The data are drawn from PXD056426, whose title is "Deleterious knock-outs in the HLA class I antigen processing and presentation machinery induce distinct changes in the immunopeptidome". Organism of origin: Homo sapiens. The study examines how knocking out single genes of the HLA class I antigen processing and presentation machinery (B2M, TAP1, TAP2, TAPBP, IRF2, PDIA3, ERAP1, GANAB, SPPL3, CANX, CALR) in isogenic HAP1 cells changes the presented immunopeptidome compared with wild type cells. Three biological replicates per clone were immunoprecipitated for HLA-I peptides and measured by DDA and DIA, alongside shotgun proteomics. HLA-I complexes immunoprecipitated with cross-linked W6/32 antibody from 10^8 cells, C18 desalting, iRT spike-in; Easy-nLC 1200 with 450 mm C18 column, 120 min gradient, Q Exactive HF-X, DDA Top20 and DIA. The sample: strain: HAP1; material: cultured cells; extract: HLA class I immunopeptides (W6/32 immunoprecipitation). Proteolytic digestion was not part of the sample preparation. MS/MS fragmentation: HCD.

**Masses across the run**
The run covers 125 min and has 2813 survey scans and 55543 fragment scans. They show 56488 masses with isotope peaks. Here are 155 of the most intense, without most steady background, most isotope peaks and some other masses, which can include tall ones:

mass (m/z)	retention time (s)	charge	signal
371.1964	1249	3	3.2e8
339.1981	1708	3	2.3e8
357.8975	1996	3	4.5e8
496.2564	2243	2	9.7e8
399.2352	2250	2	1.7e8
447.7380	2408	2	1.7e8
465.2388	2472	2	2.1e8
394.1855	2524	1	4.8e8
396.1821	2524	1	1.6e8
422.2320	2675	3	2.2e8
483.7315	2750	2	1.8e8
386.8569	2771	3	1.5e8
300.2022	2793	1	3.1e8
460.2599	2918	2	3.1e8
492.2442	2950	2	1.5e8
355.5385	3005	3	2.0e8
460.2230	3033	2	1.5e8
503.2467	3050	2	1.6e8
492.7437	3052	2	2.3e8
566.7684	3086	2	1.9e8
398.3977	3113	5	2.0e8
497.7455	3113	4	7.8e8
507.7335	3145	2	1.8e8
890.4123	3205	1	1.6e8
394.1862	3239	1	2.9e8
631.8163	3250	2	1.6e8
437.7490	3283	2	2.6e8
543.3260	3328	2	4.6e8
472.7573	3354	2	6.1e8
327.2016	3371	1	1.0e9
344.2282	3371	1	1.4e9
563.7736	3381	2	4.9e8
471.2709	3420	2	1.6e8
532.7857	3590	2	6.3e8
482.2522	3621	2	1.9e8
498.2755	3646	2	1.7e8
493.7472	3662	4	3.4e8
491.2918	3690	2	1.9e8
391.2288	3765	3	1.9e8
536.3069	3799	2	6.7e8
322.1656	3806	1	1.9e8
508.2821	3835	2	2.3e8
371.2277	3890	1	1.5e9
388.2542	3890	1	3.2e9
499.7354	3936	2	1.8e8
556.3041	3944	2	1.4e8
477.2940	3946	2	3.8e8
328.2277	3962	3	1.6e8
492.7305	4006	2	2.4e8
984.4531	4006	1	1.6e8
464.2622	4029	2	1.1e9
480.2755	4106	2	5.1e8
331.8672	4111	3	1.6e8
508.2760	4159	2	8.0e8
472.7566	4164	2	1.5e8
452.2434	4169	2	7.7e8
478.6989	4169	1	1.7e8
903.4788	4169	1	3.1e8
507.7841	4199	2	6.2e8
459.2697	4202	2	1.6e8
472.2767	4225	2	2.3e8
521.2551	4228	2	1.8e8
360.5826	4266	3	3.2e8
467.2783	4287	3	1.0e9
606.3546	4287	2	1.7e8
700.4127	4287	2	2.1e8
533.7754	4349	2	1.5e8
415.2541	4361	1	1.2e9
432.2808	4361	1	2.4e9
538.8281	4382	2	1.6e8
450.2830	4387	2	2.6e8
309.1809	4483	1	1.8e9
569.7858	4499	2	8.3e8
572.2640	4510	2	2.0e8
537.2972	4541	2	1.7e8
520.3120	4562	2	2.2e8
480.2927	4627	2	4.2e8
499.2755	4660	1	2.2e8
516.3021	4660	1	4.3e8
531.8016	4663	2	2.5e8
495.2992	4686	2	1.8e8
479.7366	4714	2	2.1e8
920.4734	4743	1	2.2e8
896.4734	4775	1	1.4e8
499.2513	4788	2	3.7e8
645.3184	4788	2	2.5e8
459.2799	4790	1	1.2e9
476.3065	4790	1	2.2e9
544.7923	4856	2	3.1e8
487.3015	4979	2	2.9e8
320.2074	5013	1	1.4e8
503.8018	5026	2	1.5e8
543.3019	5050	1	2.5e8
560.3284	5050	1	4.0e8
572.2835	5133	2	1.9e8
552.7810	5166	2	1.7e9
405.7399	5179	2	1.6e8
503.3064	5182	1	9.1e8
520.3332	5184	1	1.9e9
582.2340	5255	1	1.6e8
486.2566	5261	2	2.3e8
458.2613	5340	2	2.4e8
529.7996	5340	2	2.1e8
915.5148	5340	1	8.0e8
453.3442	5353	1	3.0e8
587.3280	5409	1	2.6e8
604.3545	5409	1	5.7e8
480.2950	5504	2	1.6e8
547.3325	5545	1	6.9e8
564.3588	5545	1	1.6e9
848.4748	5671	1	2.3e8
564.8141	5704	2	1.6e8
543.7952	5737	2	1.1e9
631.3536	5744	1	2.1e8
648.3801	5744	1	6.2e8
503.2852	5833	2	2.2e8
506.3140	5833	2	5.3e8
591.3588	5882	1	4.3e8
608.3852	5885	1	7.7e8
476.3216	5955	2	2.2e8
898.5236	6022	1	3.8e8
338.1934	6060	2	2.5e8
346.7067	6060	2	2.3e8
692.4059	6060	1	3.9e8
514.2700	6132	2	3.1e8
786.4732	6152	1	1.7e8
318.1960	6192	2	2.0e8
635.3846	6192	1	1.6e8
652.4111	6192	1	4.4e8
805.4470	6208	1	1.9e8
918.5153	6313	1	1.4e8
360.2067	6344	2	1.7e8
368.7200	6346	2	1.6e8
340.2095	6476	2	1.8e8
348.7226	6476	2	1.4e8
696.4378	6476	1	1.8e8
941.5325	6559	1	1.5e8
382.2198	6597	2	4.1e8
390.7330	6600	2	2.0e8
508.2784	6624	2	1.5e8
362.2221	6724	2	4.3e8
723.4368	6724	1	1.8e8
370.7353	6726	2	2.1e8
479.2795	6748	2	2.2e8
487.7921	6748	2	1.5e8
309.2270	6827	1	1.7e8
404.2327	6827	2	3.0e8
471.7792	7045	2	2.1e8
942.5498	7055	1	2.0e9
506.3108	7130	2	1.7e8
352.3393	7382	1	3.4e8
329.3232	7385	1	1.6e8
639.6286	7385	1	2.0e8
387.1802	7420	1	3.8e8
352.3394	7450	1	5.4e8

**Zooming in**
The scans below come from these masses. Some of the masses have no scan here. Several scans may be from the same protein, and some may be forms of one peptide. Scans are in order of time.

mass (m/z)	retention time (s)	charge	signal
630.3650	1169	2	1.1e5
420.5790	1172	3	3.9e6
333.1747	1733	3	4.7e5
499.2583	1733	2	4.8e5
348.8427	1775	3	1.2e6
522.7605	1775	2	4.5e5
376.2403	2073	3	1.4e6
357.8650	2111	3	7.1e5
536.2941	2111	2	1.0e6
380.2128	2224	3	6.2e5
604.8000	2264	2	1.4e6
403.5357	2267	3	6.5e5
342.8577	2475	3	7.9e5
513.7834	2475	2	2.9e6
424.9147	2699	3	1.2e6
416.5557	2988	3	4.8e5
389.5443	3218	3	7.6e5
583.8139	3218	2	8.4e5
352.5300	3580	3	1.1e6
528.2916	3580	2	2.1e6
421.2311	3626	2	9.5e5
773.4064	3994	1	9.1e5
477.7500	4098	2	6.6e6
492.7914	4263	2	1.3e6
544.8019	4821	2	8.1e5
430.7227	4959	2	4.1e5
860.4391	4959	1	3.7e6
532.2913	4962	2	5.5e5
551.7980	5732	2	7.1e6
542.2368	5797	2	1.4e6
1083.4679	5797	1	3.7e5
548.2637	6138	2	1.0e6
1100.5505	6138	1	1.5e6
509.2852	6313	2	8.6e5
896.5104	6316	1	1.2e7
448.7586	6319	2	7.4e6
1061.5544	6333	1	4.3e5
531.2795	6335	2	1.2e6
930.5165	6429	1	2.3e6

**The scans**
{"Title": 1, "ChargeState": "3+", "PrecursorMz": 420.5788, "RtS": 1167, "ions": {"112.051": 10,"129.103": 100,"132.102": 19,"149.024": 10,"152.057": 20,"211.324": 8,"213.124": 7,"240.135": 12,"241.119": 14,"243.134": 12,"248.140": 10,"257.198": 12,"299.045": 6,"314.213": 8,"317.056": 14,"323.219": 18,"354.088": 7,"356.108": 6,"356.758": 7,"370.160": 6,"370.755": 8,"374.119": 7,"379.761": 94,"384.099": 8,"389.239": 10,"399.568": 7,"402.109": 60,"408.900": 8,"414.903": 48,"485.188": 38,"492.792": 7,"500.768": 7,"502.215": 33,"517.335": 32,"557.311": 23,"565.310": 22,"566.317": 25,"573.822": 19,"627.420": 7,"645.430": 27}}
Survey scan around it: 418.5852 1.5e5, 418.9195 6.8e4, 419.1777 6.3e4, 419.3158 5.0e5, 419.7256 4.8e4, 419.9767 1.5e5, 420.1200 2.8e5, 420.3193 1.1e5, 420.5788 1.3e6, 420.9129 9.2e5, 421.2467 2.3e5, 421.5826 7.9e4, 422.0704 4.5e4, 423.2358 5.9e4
Candidate peptides: {"KEEDLKKKEL": "near certain"}
Protein: Translation initiation factor eIF2B subunit gamma (EIF2B3, Q9NR50)
Fragment matches: y1 (132.102); b2-H2O (240.135); b2-NH3 (241.119); y2-H2O (243.134); KK internal (257.198); y5-H2O++ (314.213); y5++ (323.219); EED-H2O internal (356.108); b3-NH3 (370.160); y6-H2O++ (370.755); EED internal (374.119); y6++ (379.761); y3 (389.239); precursor-NH3+++ (414.903); b4-NH3 (485.188); y8-H2O++ (492.792); b4 (502.215); y4 (517.335); y9-H2O++ (557.311); y9++ (566.317); y5-H2O (627.420); y5 (645.430)

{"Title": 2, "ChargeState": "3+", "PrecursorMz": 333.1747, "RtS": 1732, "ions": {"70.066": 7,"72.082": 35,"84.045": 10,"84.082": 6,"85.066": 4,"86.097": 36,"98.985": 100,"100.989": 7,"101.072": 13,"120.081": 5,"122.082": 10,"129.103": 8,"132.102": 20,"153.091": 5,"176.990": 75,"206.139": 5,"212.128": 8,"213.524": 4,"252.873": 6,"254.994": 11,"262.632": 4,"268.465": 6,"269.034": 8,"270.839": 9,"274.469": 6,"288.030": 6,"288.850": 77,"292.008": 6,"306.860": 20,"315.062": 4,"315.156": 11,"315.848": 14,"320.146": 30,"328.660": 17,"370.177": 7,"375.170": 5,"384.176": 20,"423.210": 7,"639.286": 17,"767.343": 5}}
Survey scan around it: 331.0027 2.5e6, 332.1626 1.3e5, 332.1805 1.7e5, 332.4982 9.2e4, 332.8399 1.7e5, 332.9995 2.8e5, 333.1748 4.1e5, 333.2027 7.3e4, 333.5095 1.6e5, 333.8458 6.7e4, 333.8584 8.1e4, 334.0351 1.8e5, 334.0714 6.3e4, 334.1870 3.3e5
Candidate peptides: {"REHTDQVL": "near certain"}
Protein: F-box/WD repeat-containing protein 5 (FBXW5, Q969U6)
Fragment matches: immonium V (72.082); immonium E-H2O (84.045); immonium L/I (86.097); immonium Q (101.072); y1 (132.102); b4++ (262.632); b5++ (320.146); b6-H2O++ (375.170); b6++ (384.176); b3 (423.210); b5 (639.286); b6 (767.343)

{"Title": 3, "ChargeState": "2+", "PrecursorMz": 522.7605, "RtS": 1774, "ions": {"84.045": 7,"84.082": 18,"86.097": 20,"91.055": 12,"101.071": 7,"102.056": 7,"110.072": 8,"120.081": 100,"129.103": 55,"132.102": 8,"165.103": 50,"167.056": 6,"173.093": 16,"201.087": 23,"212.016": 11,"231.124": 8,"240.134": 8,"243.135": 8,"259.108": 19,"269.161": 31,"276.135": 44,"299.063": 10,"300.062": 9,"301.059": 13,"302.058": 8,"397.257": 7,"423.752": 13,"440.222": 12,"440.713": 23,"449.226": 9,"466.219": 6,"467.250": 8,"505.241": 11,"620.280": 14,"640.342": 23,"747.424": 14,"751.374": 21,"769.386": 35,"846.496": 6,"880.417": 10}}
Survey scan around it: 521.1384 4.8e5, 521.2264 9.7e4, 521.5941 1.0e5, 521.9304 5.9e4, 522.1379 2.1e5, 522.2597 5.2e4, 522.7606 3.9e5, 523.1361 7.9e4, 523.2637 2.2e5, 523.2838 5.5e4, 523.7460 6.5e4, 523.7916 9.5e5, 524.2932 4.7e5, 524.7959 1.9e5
Candidate peptides: {"FQEGGEKHL": "near certain"}
Protein: THO complex subunit 2 (THOC2, Q8NI27)
Fragment matches: immonium E-H2O (84.045); immonium K-NH3 (84.082); immonium L/I (86.097); immonium Q (101.071); immonium E (102.056); immonium H (110.072); immonium F (120.081); y1 (132.102); b2-NH3 (259.108); y2 (269.161); b2 (276.135); y3 (397.257); y8-H2O++ (440.222); y8-NH3++ (440.713); y8++ (449.226); y6 (640.342); y7-H2O (751.374); y7 (769.386); y8-NH3 (880.417)

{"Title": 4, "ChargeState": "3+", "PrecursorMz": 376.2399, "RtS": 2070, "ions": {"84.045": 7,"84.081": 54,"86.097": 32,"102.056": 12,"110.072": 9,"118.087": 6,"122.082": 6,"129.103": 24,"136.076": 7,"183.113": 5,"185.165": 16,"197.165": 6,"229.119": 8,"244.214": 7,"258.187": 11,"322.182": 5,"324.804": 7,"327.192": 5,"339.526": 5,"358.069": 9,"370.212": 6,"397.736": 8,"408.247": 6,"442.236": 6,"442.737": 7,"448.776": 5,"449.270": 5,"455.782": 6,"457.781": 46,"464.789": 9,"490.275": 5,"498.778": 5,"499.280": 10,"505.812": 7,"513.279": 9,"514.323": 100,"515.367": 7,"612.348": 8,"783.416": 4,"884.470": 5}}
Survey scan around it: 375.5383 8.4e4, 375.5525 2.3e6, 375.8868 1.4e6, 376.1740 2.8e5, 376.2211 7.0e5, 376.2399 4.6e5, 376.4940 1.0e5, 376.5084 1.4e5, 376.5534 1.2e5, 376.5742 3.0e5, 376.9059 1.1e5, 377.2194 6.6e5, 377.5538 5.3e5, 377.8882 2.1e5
Candidate peptides: {"VLQRDLRKV": "near certain"}
Protein: Protein UXT (UXT, Q9UBK9)
Fragment matches: immonium Q-NH3 (84.045); immonium K-NH3 (84.081); immonium L/I (86.097); y1 (118.087); a2 (185.165); DL internal (229.119); y4++ (258.187); y7-H2O++ (448.776); y7-NH3++ (449.270); y7++ (457.781); y8-NH3++ (505.812); LQRD internal (513.279); y8++ (514.323); y4 (515.367); b5 (612.348)

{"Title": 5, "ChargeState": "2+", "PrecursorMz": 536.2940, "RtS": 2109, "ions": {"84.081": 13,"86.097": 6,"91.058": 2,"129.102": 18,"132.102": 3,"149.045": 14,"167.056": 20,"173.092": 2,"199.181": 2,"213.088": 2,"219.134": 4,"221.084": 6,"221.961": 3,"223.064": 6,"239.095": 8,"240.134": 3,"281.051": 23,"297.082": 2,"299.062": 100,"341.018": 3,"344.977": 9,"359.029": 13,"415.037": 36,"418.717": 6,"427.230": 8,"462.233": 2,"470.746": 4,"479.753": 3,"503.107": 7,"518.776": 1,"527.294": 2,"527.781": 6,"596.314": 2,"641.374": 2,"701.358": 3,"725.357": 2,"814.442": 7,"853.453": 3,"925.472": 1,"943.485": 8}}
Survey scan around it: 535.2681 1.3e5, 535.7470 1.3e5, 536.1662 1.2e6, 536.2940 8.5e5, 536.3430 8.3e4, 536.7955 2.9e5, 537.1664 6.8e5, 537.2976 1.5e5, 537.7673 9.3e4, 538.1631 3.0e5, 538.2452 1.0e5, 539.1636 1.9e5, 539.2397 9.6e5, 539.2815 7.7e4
Candidate peptides: {"KEIRNPDSL": "near certain"}
Protein: Protein KRI1 homolog (KRI1, Q8N9T8)
Fragment matches: immonium K-NH3 (84.081); immonium L/I (86.097); y1 (132.102); y2 (219.134); b2-H2O (240.134); b7-NH3++ (418.717); b7++ (427.230); b8-NH3++ (462.233); b8++ (470.746); precursor-H2O++ (527.294); precursor-NH3++ (527.781); b5 (641.374); y6 (701.358); y7 (814.442); b7 (853.453); y8-H2O (925.472); y8 (943.485)

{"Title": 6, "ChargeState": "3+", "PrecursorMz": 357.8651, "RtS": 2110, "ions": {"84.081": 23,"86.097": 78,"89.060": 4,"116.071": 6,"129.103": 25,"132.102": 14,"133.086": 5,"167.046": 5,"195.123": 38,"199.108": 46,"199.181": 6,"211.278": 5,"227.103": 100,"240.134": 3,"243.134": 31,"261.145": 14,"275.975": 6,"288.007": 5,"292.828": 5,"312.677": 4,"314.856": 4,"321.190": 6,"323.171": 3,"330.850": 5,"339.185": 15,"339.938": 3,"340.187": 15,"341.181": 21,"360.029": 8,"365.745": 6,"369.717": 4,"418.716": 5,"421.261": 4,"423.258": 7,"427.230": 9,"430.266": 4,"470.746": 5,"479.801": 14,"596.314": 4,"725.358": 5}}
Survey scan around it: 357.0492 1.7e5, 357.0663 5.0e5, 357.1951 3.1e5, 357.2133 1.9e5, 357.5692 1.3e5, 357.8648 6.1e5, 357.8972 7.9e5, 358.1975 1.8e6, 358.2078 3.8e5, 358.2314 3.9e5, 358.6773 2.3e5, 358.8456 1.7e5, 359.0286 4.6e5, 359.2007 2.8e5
Same neutral mass as scan 5, in a different charge state and at about the same time. Recurring here: that scan's b7++, b8++ and y1.
Candidate peptides: {"KEIRNPDSL": "near certain"}
Protein: Protein KRI1 homolog (KRI1, Q8N9T8)
Fragment matches: immonium K-NH3 (84.081); immonium L/I (86.097); y1 (132.102); b2-H2O (240.134); b5-NH3++ (312.677); b5++ (321.190); b6++ (369.717); b7-NH3++ (418.716); b7++ (427.230); b8++ (470.746)

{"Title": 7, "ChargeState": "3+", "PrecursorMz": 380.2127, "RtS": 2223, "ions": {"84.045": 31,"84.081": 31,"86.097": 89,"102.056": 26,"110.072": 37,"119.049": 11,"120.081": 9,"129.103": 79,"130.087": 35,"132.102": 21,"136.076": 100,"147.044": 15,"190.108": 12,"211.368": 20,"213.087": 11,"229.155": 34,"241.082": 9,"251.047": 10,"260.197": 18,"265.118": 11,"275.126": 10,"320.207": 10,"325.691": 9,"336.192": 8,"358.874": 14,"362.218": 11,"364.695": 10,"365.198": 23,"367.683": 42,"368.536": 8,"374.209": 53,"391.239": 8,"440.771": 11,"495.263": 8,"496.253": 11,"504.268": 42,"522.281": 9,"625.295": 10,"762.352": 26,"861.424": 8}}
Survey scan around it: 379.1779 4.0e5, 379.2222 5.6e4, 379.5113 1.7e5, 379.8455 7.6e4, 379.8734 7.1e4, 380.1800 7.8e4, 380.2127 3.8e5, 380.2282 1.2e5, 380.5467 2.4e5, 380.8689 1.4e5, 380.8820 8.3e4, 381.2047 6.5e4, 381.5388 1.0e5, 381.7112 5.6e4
Candidate peptides: {"EEVREHVKL": "near certain"}
Protein: SCY1-like protein 2 (SCYL2, Q6P3W7)
Fragment matches: immonium E-H2O (84.045); immonium K-NH3 (84.081); immonium L/I (86.097); a1 (102.056); immonium H (110.072); y1 (132.102); b2-H2O (241.082); y2 (260.197); precursor-H2O+++ (374.209); y6++ (391.239); y7++ (440.771); b8-H2O++ (495.263); b4-H2O (496.253); b8++ (504.268); VREH internal (522.281); b5-H2O (625.295); b6-H2O (762.352); b7-H2O (861.424)

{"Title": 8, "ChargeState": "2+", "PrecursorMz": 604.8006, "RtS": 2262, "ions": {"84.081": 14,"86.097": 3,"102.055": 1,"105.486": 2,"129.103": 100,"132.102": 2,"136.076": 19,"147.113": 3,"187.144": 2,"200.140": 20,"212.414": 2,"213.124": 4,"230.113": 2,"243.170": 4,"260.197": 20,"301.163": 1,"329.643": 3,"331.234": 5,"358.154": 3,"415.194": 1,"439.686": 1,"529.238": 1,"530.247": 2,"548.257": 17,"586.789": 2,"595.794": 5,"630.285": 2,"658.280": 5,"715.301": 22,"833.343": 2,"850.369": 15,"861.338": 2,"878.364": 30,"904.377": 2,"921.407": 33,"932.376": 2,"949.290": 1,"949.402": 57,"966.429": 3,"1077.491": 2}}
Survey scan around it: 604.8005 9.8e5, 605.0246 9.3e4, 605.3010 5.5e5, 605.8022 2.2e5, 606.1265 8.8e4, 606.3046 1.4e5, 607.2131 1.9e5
Candidate peptides: {"REENEGYAKL": "near certain"}
Protein: THO complex subunit 2 (THOC2, Q8NI27)
Fragment matches: immonium K-NH3 (84.081); immonium L/I (86.097); immonium E (102.055); y1 (132.102); immonium Y (136.076); AK internal (200.140); y2-NH3 (243.170); y2 (260.197); b5++ (329.643); y3 (331.234); b6++ (358.154); b3 (415.194); b7++ (439.686); b4 (529.238); b9-H2O++ (530.247); precursor-H2O++ (595.794); a5 (630.285); b5 (658.280); b6 (715.301); a7 (850.369); b7-NH3 (861.338); b7 (878.364); a8 (921.407); b8-NH3 (932.376); b8 (949.402); b9 (1077.491)

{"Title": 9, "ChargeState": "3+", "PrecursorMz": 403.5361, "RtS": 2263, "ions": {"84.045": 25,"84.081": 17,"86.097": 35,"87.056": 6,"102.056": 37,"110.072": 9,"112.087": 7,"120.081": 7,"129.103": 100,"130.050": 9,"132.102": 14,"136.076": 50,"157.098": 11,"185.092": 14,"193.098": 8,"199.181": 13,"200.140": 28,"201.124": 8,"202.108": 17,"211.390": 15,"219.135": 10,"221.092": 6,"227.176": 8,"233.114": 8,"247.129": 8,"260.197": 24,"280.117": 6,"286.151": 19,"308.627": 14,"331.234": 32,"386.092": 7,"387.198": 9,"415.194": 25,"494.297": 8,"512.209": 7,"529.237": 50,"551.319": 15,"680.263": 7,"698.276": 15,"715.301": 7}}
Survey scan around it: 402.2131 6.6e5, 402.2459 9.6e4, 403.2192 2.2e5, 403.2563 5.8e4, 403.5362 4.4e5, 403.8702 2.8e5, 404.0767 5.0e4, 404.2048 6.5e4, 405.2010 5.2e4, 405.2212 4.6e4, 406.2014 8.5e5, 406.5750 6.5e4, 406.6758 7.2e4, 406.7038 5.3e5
Same neutral mass as scan 8, at another charge and at about the same time. The peaks in common include that scan's b3, b4, b6, y1, y2 and y3.
Candidate peptides: {"REENEGYAKL": "near certain"}
Protein: THO complex subunit 2 (THOC2, Q8NI27)
Fragment matches: immonium E-H2O (84.045); immonium K-NH3 (84.081); immonium L/I (86.097); immonium N (87.056); immonium E (102.056); immonium R-NH3 (112.087); y1 (132.102); immonium Y (136.076); GY-CO internal (193.098); AK internal (200.140); GY internal (221.092); y2 (260.197); b2 (286.151); y3 (331.234); a3 (387.198); b3 (415.194); y4 (494.297); b4-NH3 (512.209); b4 (529.237); y5 (551.319); b6-NH3 (698.276); b6 (715.301)

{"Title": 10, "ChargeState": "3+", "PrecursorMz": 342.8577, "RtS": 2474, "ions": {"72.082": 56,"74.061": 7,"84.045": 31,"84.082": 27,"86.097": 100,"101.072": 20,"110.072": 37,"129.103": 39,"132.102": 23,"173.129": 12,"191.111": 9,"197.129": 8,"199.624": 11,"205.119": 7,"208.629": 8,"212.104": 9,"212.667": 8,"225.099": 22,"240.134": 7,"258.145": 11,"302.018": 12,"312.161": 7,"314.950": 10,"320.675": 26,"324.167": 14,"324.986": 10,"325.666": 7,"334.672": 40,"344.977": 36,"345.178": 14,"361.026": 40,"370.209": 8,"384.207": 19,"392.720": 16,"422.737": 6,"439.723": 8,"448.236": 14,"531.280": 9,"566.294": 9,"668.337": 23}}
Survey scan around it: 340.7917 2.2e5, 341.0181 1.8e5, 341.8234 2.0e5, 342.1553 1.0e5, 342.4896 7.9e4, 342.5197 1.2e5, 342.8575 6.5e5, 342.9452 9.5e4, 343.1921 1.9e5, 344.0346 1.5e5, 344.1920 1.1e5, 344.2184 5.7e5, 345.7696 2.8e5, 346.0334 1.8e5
Candidate peptides: {"KESVSHVQL": "near certain"}
Protein: WD repeat-containing protein 27 (WDR27, A2RRH5)
Fragment matches: immonium V (72.082); immonium E-H2O (84.045); immonium K-NH3 (84.082); immonium L/I (86.097); immonium Q (101.072); immonium H (110.072); y1 (132.102); SH internal (225.099); b2-H2O (240.134); b2 (258.145); VSH internal (324.167); b6-H2O++ (325.666); b6++ (334.672); b3 (345.178); b7++ (384.207); b8-NH3++ (439.723); b8++ (448.236); b5 (531.280); y5-NH3 (566.294); b6 (668.337)

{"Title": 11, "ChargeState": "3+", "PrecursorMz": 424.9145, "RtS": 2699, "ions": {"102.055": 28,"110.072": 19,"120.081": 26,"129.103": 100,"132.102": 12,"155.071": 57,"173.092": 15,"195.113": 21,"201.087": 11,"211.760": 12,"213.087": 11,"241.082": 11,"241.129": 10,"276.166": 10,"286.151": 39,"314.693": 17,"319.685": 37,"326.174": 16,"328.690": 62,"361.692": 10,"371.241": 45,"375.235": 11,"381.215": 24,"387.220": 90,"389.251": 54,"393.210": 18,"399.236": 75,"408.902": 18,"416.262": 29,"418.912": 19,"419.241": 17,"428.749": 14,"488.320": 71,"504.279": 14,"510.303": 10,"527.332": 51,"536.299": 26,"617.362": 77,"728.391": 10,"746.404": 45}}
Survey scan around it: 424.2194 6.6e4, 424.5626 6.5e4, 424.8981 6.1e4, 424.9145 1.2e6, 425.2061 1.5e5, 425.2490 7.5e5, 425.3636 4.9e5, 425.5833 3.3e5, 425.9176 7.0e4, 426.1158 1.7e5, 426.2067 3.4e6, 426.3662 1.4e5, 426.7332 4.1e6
Candidate peptides: {"RELKEEVTRL": "near certain"}
Protein: Kinesin-like protein KIF1B (KIF1B, O60333)
Fragment matches: immonium E (102.055); y1 (132.102); b2 (286.151); b5-H2O++ (319.685); b5++ (328.690); a3 (371.241); y3 (389.251); b6++ (393.210); b3 (399.236); precursor-H2O+++ (418.912); precursor-NH3+++ (419.241); y7-H2O++ (428.749); y4 (488.320); b4-NH3 (510.303); b4 (527.332); y5 (617.362); y6-H2O (728.391); y6 (746.404)

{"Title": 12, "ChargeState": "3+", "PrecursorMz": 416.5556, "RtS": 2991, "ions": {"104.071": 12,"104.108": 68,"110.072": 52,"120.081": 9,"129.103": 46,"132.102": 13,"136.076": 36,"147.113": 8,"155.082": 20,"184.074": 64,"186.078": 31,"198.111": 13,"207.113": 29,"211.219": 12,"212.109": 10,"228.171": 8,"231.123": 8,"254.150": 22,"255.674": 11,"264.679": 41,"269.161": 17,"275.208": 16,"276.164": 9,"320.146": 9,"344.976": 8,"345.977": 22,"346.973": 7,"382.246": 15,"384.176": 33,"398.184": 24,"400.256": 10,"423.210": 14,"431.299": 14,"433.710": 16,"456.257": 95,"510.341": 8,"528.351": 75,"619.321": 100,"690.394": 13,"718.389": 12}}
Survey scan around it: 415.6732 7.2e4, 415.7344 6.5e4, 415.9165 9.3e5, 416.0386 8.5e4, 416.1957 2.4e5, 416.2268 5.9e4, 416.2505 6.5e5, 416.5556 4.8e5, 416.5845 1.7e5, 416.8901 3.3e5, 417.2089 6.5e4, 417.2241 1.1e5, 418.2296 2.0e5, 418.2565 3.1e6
Relative to scan 2, this peptide measures about 250.14 Da heavier. Recurring here: that scan's b3, b5++, b6++ and y1.
Candidate peptides: {"REHTDQVLHL": "near certain"}
Protein: F-box/WD repeat-containing protein 5 (FBXW5, Q969U6)
Fragment matches: immonium H (110.072); y1 (132.102); b3++ (212.109); y2 (269.161); b5++ (320.146); y3 (382.246); b6++ (384.176); b3 (423.210); b7++ (433.710)

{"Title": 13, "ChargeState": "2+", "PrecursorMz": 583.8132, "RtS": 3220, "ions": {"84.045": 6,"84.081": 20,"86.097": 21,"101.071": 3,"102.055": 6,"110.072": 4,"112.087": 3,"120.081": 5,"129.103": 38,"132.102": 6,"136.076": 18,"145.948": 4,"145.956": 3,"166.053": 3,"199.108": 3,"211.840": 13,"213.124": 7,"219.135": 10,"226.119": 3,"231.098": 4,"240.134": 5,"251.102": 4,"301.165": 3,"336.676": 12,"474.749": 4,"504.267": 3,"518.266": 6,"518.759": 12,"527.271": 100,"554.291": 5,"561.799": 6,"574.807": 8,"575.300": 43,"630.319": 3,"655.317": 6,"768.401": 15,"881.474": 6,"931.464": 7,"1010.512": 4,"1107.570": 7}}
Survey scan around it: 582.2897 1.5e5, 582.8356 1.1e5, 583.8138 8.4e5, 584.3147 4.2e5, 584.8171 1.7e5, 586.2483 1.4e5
Candidate peptides: {"RETERIYSL": "near certain"}
Protein: Ras GTPase-activating protein 2 (RASA2, Q15283) (or a close relative)
Fragment matches: immonium E-H2O (84.045); immonium L/I (86.097); immonium E (102.055); immonium R-NH3 (112.087); y1 (132.102); immonium Y (136.076); y2 (219.135); b5++ (336.676); b7++ (474.749); b8++ (518.266); precursor-H2O++ (574.807); precursor-NH3++ (575.300); b5-NH3 (655.317); b6-NH3 (768.401); y7 (881.474); b7-NH3 (931.464); y8 (1010.512)

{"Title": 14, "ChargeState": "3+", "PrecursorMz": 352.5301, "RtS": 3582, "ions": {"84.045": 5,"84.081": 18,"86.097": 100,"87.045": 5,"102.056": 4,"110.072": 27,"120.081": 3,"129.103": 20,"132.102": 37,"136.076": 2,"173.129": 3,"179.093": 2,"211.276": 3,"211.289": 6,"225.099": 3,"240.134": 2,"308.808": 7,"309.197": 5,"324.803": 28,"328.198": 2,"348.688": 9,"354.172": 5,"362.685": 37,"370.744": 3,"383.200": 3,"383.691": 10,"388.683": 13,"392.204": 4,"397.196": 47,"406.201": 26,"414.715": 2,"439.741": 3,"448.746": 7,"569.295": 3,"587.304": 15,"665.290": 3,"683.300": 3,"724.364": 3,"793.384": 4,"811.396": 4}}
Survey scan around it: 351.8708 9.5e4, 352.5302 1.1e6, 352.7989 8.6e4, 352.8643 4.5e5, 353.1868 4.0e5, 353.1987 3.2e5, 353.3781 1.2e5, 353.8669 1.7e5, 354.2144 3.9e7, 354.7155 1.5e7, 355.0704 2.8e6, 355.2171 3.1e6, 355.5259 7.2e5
Candidate peptides: {"KEESLHSIL": "near certain"}
Protein: Protein HIRA (HIRA, P54198)
Fragment matches: immonium E-H2O (84.045); immonium K-NH3 (84.081); immonium L/I (86.097); immonium E (102.056); immonium H (110.072); y1 (132.102); HS internal (225.099); b2-H2O (240.134); b6-NH3++ (354.172); b6++ (362.685); b7-H2O++ (397.196); b7++ (406.201); b5-H2O (569.295); b5 (587.304); b6 (724.364); b7-H2O (793.384); b7 (811.396)

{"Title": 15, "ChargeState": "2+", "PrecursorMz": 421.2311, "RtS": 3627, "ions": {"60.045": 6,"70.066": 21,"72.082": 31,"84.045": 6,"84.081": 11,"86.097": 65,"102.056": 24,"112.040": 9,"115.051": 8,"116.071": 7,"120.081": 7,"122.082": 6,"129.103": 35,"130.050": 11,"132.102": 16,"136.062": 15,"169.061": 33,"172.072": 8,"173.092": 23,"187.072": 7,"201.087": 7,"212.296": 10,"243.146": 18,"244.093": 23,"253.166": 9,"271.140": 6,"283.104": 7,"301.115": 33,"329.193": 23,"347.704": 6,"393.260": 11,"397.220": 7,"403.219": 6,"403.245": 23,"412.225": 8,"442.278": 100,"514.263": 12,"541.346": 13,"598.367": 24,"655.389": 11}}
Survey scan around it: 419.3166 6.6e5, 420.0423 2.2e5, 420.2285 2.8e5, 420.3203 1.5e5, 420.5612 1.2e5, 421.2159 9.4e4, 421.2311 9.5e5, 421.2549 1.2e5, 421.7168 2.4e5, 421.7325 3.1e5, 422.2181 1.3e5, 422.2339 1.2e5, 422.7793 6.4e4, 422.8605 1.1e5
Candidate peptides: {"[Acetyl]-SGGGVIRGP": "near certain"}
Protein: Serine/arginine-rich splicing factor 1 (SRSF1, Q07955)
Fragment matches: immonium S (60.045); immonium P (70.066); immonium V (72.082); immonium L/I (86.097); a1 (102.056); GG internal (115.051); y1 (116.071); b1 (130.050); b2-H2O (169.061); GGG internal (172.072); y2 (173.092); b2 (187.072); b3 (244.093); GGGV internal (271.140); b4-H2O (283.104); b4 (301.115); y3 (329.193); precursor-H2O++ (412.225); y4 (442.278); y5 (541.346); y6 (598.367); y7 (655.389)

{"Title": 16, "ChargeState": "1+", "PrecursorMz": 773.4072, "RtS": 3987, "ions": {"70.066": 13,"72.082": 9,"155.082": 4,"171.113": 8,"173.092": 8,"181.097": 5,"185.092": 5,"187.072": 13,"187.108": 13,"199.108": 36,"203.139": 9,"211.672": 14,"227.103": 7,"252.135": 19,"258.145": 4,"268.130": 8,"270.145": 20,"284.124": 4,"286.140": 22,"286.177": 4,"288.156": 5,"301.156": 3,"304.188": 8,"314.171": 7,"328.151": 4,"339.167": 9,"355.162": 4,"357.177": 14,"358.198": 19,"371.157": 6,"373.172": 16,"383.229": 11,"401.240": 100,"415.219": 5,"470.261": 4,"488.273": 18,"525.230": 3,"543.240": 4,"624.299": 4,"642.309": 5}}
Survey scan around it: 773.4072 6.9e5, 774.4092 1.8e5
Candidate peptides: {"GEVSPTAL": "near certain"}
Protein: Solute carrier family 2, facilitated glucose transporter member 1 (SLC2A1, P11166)
Fragment matches: immonium P (70.066); immonium V (72.082); TA-H2O internal (155.082); PT-CO internal (171.113); TA internal (173.092); PT-H2O internal (181.097); SP internal (185.092); b2 (187.072); VS internal (187.108); PT internal (199.108); y2 (203.139); PTA-H2O internal (252.135); a3 (258.145); PTA internal (270.145); b3 (286.140); y3-H2O (286.177); y3 (304.188); b4-H2O (355.162); SPTA internal (357.177); b4 (373.172); y4-H2O (383.229); y4 (401.240); y5-H2O (470.261); y5 (488.273); b7-H2O (624.299); b7 (642.309)

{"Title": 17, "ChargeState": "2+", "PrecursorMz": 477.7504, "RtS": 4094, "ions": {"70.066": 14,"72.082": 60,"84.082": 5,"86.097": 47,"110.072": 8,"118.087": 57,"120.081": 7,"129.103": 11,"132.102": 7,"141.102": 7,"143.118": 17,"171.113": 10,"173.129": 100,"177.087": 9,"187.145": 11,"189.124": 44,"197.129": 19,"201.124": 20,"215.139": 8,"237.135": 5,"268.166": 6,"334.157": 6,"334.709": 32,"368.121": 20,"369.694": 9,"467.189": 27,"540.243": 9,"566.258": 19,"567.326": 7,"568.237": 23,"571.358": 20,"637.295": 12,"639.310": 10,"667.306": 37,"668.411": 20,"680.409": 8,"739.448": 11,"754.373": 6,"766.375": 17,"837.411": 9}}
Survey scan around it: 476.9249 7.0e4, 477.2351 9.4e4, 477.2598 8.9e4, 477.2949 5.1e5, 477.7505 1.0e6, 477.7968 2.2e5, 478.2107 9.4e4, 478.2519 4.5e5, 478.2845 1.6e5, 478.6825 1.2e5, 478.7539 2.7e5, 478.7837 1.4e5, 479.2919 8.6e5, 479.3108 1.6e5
Candidate peptides: {"SLDDHVVAV": "near certain"}
Protein: WD repeat-containing protein 27 (WDR27, A2RRH5)
Fragment matches: immonium V (72.082); immonium L/I (86.097); immonium H (110.072); y1 (118.087); y2-H2O (171.113); a2 (173.129); y2 (189.124); b2 (201.124); HV internal (237.135); b6++ (334.157); DDH internal (368.121); DDHV internal (467.189); a5 (540.243); b5 (568.237); a6 (639.310); b6 (667.306); y7 (754.373); b7 (766.375); b8 (837.411)

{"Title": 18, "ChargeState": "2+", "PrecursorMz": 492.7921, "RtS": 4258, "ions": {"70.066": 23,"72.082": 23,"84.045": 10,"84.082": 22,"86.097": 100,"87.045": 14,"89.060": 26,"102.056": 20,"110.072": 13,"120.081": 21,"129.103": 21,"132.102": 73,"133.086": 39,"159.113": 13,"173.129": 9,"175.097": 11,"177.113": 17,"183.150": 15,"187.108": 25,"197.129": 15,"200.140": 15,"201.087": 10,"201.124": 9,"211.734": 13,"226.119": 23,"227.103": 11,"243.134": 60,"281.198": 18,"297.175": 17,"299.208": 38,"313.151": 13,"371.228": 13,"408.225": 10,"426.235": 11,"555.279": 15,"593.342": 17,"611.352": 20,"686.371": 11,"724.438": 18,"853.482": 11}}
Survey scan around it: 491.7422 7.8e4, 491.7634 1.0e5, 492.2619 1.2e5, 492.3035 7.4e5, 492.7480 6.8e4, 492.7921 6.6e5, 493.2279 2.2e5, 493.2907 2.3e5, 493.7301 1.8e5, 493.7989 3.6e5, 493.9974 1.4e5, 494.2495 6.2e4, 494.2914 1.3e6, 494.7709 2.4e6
Candidate peptides: none found

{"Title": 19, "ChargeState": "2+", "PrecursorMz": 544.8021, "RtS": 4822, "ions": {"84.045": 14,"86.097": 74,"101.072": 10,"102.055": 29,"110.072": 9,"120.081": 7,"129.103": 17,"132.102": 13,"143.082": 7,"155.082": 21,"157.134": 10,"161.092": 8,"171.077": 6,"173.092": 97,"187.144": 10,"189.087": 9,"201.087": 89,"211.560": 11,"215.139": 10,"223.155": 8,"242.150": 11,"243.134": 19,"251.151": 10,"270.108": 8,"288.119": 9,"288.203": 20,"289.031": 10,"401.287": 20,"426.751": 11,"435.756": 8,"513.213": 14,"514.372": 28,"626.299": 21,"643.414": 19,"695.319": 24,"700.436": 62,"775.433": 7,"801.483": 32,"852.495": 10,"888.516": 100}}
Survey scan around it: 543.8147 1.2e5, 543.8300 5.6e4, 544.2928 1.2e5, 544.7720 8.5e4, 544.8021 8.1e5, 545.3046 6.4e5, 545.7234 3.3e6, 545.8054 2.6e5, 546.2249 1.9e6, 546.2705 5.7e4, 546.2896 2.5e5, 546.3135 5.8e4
Candidate peptides: {"AESTGEIIRL": "near certain"}
Protein: Centrosomal protein of 95 kDa (CEP95, Q96GE4)
Fragment matches: immonium E-H2O (84.045); immonium L/I (86.097); immonium E (102.055); y1 (132.102); ST-CO internal (161.092); ST-H2O internal (171.077); a2 (173.092); ST internal (189.087); b2 (201.087); EI-CO internal (215.139); EI internal (243.134); b3-H2O (270.108); b3 (288.119); y2 (288.203); y3 (401.287); y8-H2O++ (435.756); y4 (514.372); y5 (643.414); y6 (700.436); y7 (801.483); y8 (888.516)

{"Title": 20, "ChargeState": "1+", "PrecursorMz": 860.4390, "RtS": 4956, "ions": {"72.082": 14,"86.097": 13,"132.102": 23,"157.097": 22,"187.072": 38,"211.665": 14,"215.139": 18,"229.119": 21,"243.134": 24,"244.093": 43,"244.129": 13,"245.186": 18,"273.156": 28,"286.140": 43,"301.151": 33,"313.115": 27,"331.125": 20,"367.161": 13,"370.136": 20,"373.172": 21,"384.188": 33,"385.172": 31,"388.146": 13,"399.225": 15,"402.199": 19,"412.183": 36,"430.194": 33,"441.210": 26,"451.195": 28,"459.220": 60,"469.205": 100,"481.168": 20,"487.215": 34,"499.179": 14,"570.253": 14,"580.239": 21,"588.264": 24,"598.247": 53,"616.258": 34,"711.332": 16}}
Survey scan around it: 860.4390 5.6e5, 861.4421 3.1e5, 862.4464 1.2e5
Candidate peptides: {"GEGSGVEIL": "near certain"}
Protein: Membrane-associated phosphatidylinositol transfer protein 1 (PITPNM1, O00562) (or a close relative)
Fragment matches: immonium V (72.082); immonium L/I (86.097); y1 (132.102); GV internal (157.097); b2 (187.072); EI-CO internal (215.139); VE internal (229.119); EI internal (243.134); b3 (244.093); SGV internal (244.129); y2 (245.186); GVE internal (286.140); GSGV internal (301.151); b4-H2O (313.115); b4 (331.125); b5-H2O (370.136); SGVE internal (373.172); b5 (388.146); GVEI internal (399.225); a6 (459.220); b6-H2O (469.205); b6 (487.215); a7 (588.264); b7-H2O (598.247); b7 (616.258); b8-H2O (711.332)

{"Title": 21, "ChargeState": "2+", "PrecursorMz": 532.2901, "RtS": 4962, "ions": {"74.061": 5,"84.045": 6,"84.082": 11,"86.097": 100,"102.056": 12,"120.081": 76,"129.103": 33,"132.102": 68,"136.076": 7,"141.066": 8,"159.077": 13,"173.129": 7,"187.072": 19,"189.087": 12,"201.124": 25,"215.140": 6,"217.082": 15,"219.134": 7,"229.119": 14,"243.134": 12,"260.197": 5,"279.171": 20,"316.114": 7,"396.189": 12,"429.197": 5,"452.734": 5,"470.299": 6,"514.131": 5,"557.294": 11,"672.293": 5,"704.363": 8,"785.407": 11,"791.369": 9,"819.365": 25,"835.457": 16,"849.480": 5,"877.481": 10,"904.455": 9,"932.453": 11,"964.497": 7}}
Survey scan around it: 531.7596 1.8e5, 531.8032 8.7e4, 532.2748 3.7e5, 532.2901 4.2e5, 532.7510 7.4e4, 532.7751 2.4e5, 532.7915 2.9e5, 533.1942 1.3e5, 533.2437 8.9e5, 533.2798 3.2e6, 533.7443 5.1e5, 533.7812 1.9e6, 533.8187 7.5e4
Candidate peptides: {"VEKIGEEFL": "near certain"}
Protein: Glycogen phosphorylase, brain form (PYGB, P11216)
Fragment matches: immonium E-H2O (84.045); immonium K-NH3 (84.082); immonium L/I (86.097); immonium E (102.056); immonium F (120.081); y1 (132.102); GE-CO internal (159.077); GE internal (187.072); a2 (201.124); b2 (229.119); y2 (279.171); GEE internal (316.114); IGEE internal (429.197); b4 (470.299); b7 (785.407); y7 (835.457); y8 (964.497)

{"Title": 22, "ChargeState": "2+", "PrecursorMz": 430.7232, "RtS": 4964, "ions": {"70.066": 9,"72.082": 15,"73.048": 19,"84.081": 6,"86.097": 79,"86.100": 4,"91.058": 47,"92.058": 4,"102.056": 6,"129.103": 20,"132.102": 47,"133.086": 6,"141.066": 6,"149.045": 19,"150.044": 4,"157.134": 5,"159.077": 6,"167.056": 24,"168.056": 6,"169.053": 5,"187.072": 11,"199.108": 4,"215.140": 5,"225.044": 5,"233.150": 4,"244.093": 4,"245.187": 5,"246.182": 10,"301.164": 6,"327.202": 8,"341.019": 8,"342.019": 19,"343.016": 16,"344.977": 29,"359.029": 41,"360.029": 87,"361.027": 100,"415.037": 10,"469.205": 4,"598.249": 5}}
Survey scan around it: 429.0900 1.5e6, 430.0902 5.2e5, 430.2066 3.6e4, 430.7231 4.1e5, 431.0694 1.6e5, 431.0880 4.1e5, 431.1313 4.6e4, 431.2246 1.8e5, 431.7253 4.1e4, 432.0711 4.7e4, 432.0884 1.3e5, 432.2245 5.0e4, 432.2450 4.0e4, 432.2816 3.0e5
Same neutral mass as scan 20, in a different charge state and at about the same time. Shared peaks include that scan's b2, b3, y1 and y2.
Candidate peptides: {"GEGSGVEIL": "likely", "TGAEAGEII": "long shot"}
Different peptides fit this precursor.
Protein: Membrane-associated phosphatidylinositol transfer protein 1 (PITPNM1, O00562) (or a close relative), if the peptide is right
Fragment matches (top candidate): immonium V (72.082); immonium L/I (86.097); immonium E (102.056); y1 (132.102); a2 (159.077); b2 (187.072); b3 (244.093); y2 (245.187); b6-H2O (469.205); b7-H2O (598.249)

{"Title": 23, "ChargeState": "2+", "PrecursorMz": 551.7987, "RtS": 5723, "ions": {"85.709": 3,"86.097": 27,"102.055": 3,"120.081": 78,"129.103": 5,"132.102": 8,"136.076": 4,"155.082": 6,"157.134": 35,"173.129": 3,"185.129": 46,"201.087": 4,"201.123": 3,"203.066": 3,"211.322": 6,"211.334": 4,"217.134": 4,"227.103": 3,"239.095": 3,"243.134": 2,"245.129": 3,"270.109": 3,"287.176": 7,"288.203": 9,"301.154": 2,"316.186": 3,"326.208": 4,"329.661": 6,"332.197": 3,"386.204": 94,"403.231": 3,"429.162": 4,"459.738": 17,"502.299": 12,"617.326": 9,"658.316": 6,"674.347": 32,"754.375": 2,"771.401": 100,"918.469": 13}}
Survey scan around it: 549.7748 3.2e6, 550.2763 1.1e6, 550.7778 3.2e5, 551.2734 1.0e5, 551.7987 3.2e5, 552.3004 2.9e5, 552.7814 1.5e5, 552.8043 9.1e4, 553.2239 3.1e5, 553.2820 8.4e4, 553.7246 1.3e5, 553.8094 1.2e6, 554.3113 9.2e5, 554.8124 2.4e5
Candidate peptides: {"ALFPGDVDRL": "near certain"}
Protein: Glycogen phosphorylase, brain form (PYGB, P11216)
Fragment matches: immonium L/I (86.097); immonium F (120.081); y1 (132.102); PG internal (155.082); a2 (157.134); b2 (185.129); FP-CO internal (217.134); FP internal (245.129); PGD internal (270.109); y2 (288.203); b3 (332.197); y7++ (386.204); y3 (403.231); y8++ (459.738); y4 (502.299); y5 (617.326); y6 (674.347); y7-NH3 (754.375); y7 (771.401); y8 (918.469)

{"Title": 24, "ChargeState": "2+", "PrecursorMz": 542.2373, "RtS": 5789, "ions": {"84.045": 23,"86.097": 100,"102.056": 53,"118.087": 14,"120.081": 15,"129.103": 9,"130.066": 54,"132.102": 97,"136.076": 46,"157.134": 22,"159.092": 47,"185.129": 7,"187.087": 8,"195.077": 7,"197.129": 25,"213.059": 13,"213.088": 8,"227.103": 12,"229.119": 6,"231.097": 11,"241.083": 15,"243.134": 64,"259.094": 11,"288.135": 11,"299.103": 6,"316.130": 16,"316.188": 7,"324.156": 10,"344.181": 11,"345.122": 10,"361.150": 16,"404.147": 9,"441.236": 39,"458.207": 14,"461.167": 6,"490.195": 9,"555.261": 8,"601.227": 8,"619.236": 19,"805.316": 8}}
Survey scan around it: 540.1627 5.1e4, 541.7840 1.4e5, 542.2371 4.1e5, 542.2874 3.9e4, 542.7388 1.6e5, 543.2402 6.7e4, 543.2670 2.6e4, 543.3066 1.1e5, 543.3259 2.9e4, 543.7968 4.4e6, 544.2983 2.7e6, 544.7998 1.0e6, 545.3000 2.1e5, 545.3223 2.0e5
Candidate peptides: {"EEYGGTWEL": "very likely"}
Protein: GEL complex subunit OPTI (RAB5IF, Q9BUV8)
Fragment matches: immonium E-H2O (84.045); immonium L/I (86.097); a1 (102.056); y1 (132.102); immonium Y (136.076); immonium W (159.092); a2 (231.097); b2-H2O (241.083); y2-H2O (243.134); b2 (259.094); TW internal (288.135); WE internal (316.130); b3-H2O (404.147); b4-H2O (461.167); b6-H2O (619.236); b7-H2O (805.316)

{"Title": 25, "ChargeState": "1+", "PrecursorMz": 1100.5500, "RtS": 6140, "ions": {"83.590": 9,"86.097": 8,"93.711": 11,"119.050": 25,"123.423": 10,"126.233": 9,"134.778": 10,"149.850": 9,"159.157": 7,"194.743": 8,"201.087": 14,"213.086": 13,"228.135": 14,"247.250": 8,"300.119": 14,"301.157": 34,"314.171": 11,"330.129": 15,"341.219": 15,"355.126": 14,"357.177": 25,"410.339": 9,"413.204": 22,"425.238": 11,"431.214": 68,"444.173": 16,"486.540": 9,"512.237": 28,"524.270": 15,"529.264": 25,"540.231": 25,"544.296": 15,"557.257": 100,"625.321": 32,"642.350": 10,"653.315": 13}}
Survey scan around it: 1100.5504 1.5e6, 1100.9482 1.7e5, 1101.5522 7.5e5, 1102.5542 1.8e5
Candidate peptides: {"AEENLIPDSL": "near certain"}
Protein: Zinc finger protein 507 (ZNF507, Q8TCN5)
Fragment matches: immonium L/I (86.097); b2 (201.087); PD internal (213.086); NL internal (228.135); PDS internal (300.119); b3 (330.129); NLI internal (341.219); ENL internal (357.177); y4-H2O (413.204); y4 (431.214); b4 (444.173); a5 (529.264); b5-NH3 (540.231); y5 (544.296); b5 (557.257); b6-NH3 (653.315)

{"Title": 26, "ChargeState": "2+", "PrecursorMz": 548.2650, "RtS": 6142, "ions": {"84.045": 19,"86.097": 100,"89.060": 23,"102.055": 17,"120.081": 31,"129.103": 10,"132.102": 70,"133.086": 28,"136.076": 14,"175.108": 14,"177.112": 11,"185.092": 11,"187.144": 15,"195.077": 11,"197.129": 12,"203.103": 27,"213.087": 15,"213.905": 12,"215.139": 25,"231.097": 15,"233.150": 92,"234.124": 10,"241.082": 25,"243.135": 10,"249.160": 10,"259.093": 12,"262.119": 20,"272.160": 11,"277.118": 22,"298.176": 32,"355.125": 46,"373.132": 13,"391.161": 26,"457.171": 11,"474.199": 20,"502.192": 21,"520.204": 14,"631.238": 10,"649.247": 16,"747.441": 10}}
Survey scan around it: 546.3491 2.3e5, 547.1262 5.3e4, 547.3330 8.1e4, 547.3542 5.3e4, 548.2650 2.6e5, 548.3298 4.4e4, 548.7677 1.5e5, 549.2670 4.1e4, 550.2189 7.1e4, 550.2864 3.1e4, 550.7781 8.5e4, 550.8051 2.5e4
Candidate peptides: {"EENFEITTL": "near certain"}
Protein: CCA tRNA nucleotidyltransferase 1, mitochondrial (TRNT1, Q96Q11)
Fragment matches: immonium E-H2O (84.045); immonium L/I (86.097); a1 (102.055); immonium F (120.081); y1 (132.102); TT-CO internal (175.108); TT-H2O internal (185.092); TT internal (203.103); y2-H2O (215.139); a2 (231.097); y2 (233.150); NF-CO internal (234.124); b2-H2O (241.082); EI internal (243.135); b2 (259.093); NF internal (262.119); FE internal (277.118); b3-H2O (355.125); b3 (373.132); ENF internal (391.161); b4-H2O (502.192); b4 (520.204); b5-H2O (631.238); b5 (649.247)

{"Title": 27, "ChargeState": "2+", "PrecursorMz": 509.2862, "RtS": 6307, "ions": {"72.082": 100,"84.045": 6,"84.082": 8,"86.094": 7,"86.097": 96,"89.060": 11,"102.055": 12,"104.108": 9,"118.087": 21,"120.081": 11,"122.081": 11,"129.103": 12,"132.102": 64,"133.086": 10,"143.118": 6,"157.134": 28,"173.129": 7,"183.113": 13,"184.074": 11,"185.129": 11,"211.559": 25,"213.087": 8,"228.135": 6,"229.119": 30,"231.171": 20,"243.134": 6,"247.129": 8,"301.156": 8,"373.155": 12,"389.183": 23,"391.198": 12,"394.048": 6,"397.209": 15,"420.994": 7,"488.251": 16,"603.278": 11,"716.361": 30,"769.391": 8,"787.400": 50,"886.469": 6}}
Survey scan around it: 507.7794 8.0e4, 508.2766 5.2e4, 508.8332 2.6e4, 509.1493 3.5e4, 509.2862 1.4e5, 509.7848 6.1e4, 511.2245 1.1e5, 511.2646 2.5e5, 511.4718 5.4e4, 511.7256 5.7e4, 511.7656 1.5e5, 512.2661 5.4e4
Candidate peptides: {"KDFPDLAVL": "near certain"}
Protein: ADP-ribosylation factor-binding protein GGA2 (GGA2, Q9UJY4)
Fragment matches: immonium V (72.082); immonium K-NH3 (84.082); immonium L/I (86.097); immonium F (120.081); y1 (132.102); LA-CO internal (157.134); LA internal (185.129); PD internal (213.087); DL internal (229.119); y2 (231.171); b3 (391.198); PDLA internal (397.209); b4 (488.251); b5 (603.278); b6 (716.361); b7-H2O (769.391); b7 (787.400); b8 (886.469)

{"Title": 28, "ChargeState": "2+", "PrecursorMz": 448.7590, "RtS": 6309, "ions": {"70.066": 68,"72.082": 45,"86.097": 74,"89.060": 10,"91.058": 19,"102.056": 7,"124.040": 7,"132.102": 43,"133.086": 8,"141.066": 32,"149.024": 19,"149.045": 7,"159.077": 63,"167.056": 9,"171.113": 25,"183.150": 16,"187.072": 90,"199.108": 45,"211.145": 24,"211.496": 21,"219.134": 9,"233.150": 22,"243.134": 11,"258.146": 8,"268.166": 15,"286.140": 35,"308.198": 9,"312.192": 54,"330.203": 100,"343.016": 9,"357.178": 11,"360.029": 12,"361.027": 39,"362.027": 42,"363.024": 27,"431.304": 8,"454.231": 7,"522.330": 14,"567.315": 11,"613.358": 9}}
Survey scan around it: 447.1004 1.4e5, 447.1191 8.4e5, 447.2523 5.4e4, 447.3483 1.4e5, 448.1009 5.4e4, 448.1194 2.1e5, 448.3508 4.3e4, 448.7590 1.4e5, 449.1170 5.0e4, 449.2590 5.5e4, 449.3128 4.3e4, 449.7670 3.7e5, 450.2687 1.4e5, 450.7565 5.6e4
Candidate peptides: {"GEVAPLPTL": "near certain"}
Protein: Methylcytosine dioxygenase TET1 (TET1, Q8NFU7)
Fragment matches: immonium P (70.066); immonium V (72.082); immonium L/I (86.097); immonium E (102.056); y1 (132.102); a2 (159.077); VA internal (171.113); PL-CO internal (183.150); b2 (187.072); PT internal (199.108); PL internal (211.145); y2 (233.150); a3 (258.146); VAP internal (268.166); b3 (286.140); PLP internal (308.198); y3-H2O (312.192); y3 (330.203); b4 (357.178); b5 (454.231); y5-H2O (522.330); b6 (567.315)

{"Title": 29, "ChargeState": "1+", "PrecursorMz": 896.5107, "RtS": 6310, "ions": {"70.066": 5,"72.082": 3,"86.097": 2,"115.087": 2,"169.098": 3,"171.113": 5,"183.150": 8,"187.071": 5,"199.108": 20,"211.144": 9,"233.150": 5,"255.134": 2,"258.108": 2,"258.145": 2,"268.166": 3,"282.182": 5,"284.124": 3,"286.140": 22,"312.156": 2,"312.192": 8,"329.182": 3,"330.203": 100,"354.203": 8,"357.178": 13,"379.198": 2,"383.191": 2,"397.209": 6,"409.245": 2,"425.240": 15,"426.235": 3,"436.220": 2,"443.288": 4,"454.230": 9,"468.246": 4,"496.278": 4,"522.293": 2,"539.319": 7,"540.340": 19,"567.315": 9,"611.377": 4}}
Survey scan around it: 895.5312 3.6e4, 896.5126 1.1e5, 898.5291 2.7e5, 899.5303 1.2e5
Same neutral mass as scan 28, at another charge and at about the same time. Recurring here: scan 28's b2, b3, b4, b5, b6, y2 and y3.
Candidate peptides: {"GEVAPLPTL": "near certain"}
Protein: Methylcytosine dioxygenase TET1 (TET1, Q8NFU7)
Fragment matches: immonium P (70.066); immonium V (72.082); immonium L/I (86.097); AP internal (169.098); VA internal (171.113); PL-CO internal (183.150); b2 (187.071); PT internal (199.108); PL internal (211.144); y2 (233.150); a3 (258.145); VAP internal (268.166); APL internal (282.182); b3 (286.140); y3-H2O (312.192); a4 (329.182); y3 (330.203); b4 (357.178); EVAP internal (397.209); PLPT internal (409.245); a5 (426.235); b5-H2O (436.220); y4 (443.288); b5 (454.230); a6 (539.319); y5 (540.340); b6 (567.315); y6 (611.377)

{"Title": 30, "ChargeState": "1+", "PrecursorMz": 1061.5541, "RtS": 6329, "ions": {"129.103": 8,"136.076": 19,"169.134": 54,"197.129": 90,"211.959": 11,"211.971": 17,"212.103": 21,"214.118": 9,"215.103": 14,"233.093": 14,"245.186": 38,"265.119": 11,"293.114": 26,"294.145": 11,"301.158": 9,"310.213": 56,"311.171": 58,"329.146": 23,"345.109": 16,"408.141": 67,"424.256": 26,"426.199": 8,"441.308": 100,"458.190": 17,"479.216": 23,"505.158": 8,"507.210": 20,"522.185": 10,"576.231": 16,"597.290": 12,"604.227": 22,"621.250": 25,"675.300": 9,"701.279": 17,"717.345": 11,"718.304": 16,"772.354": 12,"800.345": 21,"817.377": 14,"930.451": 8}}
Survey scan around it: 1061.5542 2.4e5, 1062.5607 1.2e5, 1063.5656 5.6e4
Candidate peptides: {"YEDVNPVLL": "near certain"}
Protein: Multiple inositol polyphosphate phosphatase 1 (MINPP1, Q9UNW1)
Fragment matches: immonium Y (136.076); PV-CO internal (169.134); PV internal (197.129); NP internal (212.103); VN internal (214.118); DV internal (215.103); y2 (245.186); a2 (265.119); b2 (293.114); PVL internal (310.213); VNP internal (311.171); DVN internal (329.146); b3 (408.141); NPVL internal (424.256); DVNP internal (426.199); y4 (441.308); EDVN internal (458.190); a4 (479.216); b4 (507.210); b5-NH3 (604.227); b5 (621.250); b6-NH3 (701.279); b6 (718.304); b7-NH3 (800.345); b7 (817.377); b8 (930.451)

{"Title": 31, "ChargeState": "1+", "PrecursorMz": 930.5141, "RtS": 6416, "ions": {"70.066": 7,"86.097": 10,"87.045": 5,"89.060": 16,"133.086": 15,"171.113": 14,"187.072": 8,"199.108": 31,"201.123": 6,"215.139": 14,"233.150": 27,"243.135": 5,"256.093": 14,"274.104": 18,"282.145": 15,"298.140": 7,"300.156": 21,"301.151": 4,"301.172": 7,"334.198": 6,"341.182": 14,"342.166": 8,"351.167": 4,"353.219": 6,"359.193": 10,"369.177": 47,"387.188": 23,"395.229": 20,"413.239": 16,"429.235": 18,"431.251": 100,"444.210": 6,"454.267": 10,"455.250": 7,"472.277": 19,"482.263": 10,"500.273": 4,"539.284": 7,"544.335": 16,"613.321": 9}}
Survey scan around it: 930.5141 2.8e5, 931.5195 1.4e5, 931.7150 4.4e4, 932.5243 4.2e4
Candidate peptides: {"GESILPTTL": "near certain"}
Protein: Solute carrier family 2, facilitated glucose transporter member 1 (SLC2A1, P11166)
Fragment matches: immonium P (70.066); immonium L/I (86.097); PT-CO internal (171.113); b2 (187.072); PT internal (199.108); SI internal (201.123); y2-H2O (215.139); y2 (233.150); b3 (274.104); PTT-H2O internal (282.145); PTT internal (300.156); y3 (334.198); a4 (359.193); b4-H2O (369.177); b4 (387.188); y4-H2O (413.239); y4 (431.251); a5 (472.277); b5-H2O (482.263); b5 (500.273); y5 (544.335)

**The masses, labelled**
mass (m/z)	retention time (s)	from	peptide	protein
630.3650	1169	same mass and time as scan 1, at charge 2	KEEDLKKKEL	EIF2B3
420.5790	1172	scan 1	KEEDLKKKEL	EIF2B3
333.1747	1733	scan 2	REHTDQVL	FBXW5
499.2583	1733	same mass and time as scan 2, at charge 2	REHTDQVL	FBXW5
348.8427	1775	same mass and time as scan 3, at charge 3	FQEGGEKHL	THOC2
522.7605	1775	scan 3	FQEGGEKHL	THOC2
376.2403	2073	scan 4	VLQRDLRKV	UXT
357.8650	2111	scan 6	KEIRNPDSL	KRI1
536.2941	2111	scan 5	KEIRNPDSL	KRI1
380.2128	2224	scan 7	EEVREHVKL	SCYL2
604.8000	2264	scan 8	REENEGYAKL	THOC2
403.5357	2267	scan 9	REENEGYAKL	THOC2
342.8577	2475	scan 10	KESVSHVQL	WDR27
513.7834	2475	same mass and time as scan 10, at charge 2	KESVSHVQL	WDR27
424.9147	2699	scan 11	RELKEEVTRL	KIF1B
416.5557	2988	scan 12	REHTDQVLHL	FBXW5
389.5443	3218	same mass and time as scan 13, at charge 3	RETERIYSL	RASA2 (or a close relative)
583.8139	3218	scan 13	RETERIYSL	RASA2 (or a close relative)
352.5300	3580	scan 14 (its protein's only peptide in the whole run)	KEESLHSIL	HIRA (rests on one peptide)
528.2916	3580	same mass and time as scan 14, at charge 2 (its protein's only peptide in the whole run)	KEESLHSIL	HIRA (rests on one peptide)
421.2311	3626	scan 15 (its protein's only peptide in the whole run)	[Acetyl]-SGGGVIRGP	SRSF1 (rests on one peptide)
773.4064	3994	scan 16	GEVSPTAL	SLC2A1
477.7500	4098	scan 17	SLDDHVVAV	WDR27
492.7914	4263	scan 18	unlabelled	-
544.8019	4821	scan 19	AESTGEIIRL	CEP95
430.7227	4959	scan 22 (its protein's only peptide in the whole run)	GEGSGVEIL (uncertain)	PITPNM1 (or a close relative), if the peptide is right (rests on one peptide)
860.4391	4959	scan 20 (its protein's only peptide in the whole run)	GEGSGVEIL	PITPNM1 (or a close relative) (rests on one peptide)
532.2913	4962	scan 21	VEKIGEEFL	PYGB
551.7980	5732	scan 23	ALFPGDVDRL	PYGB
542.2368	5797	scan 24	EEYGGTWEL	RAB5IF
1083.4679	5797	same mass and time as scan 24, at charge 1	EEYGGTWEL	RAB5IF
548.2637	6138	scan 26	EENFEITTL	TRNT1
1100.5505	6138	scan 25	AEENLIPDSL	ZNF507
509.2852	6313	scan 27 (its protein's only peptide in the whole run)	KDFPDLAVL	GGA2 (rests on one peptide)
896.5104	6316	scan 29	GEVAPLPTL	TET1
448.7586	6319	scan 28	GEVAPLPTL	TET1
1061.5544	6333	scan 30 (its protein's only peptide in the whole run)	YEDVNPVLL	MINPP1 (rests on one peptide)
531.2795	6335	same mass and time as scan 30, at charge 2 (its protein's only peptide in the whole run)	YEDVNPVLL	MINPP1 (rests on one peptide)
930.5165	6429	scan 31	GESILPTTL	SLC2A1

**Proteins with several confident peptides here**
- Scans 2 and 12: 2 peptides of F-box/WD repeat-containing protein 5 (FBXW5, Q969U6). These scans cover residues 89-98 of its 566 residues.
- Scans 3, 8 and 9: 2 peptides of THO complex subunit 2 (THOC2, Q8NI27). These scans cover residues 166-175 and 755-763 of its 1593 residues.
- Scans 10 and 17: 2 peptides of WD repeat-containing protein 27 (WDR27, A2RRH5). These scans cover residues 28-36 and 132-140 of its 827 residues.
- Scans 16 and 31: 2 peptides of Solute carrier family 2, facilitated glucose transporter member 1 (SLC2A1, P11166). These scans cover residues 53-61 and 145-152 of its 492 residues.
- Scans 21 and 23: 2 peptides of Glycogen phosphorylase, brain form (PYGB, P11216). These scans cover residues 417-426 and 505-513 of its 843 residues.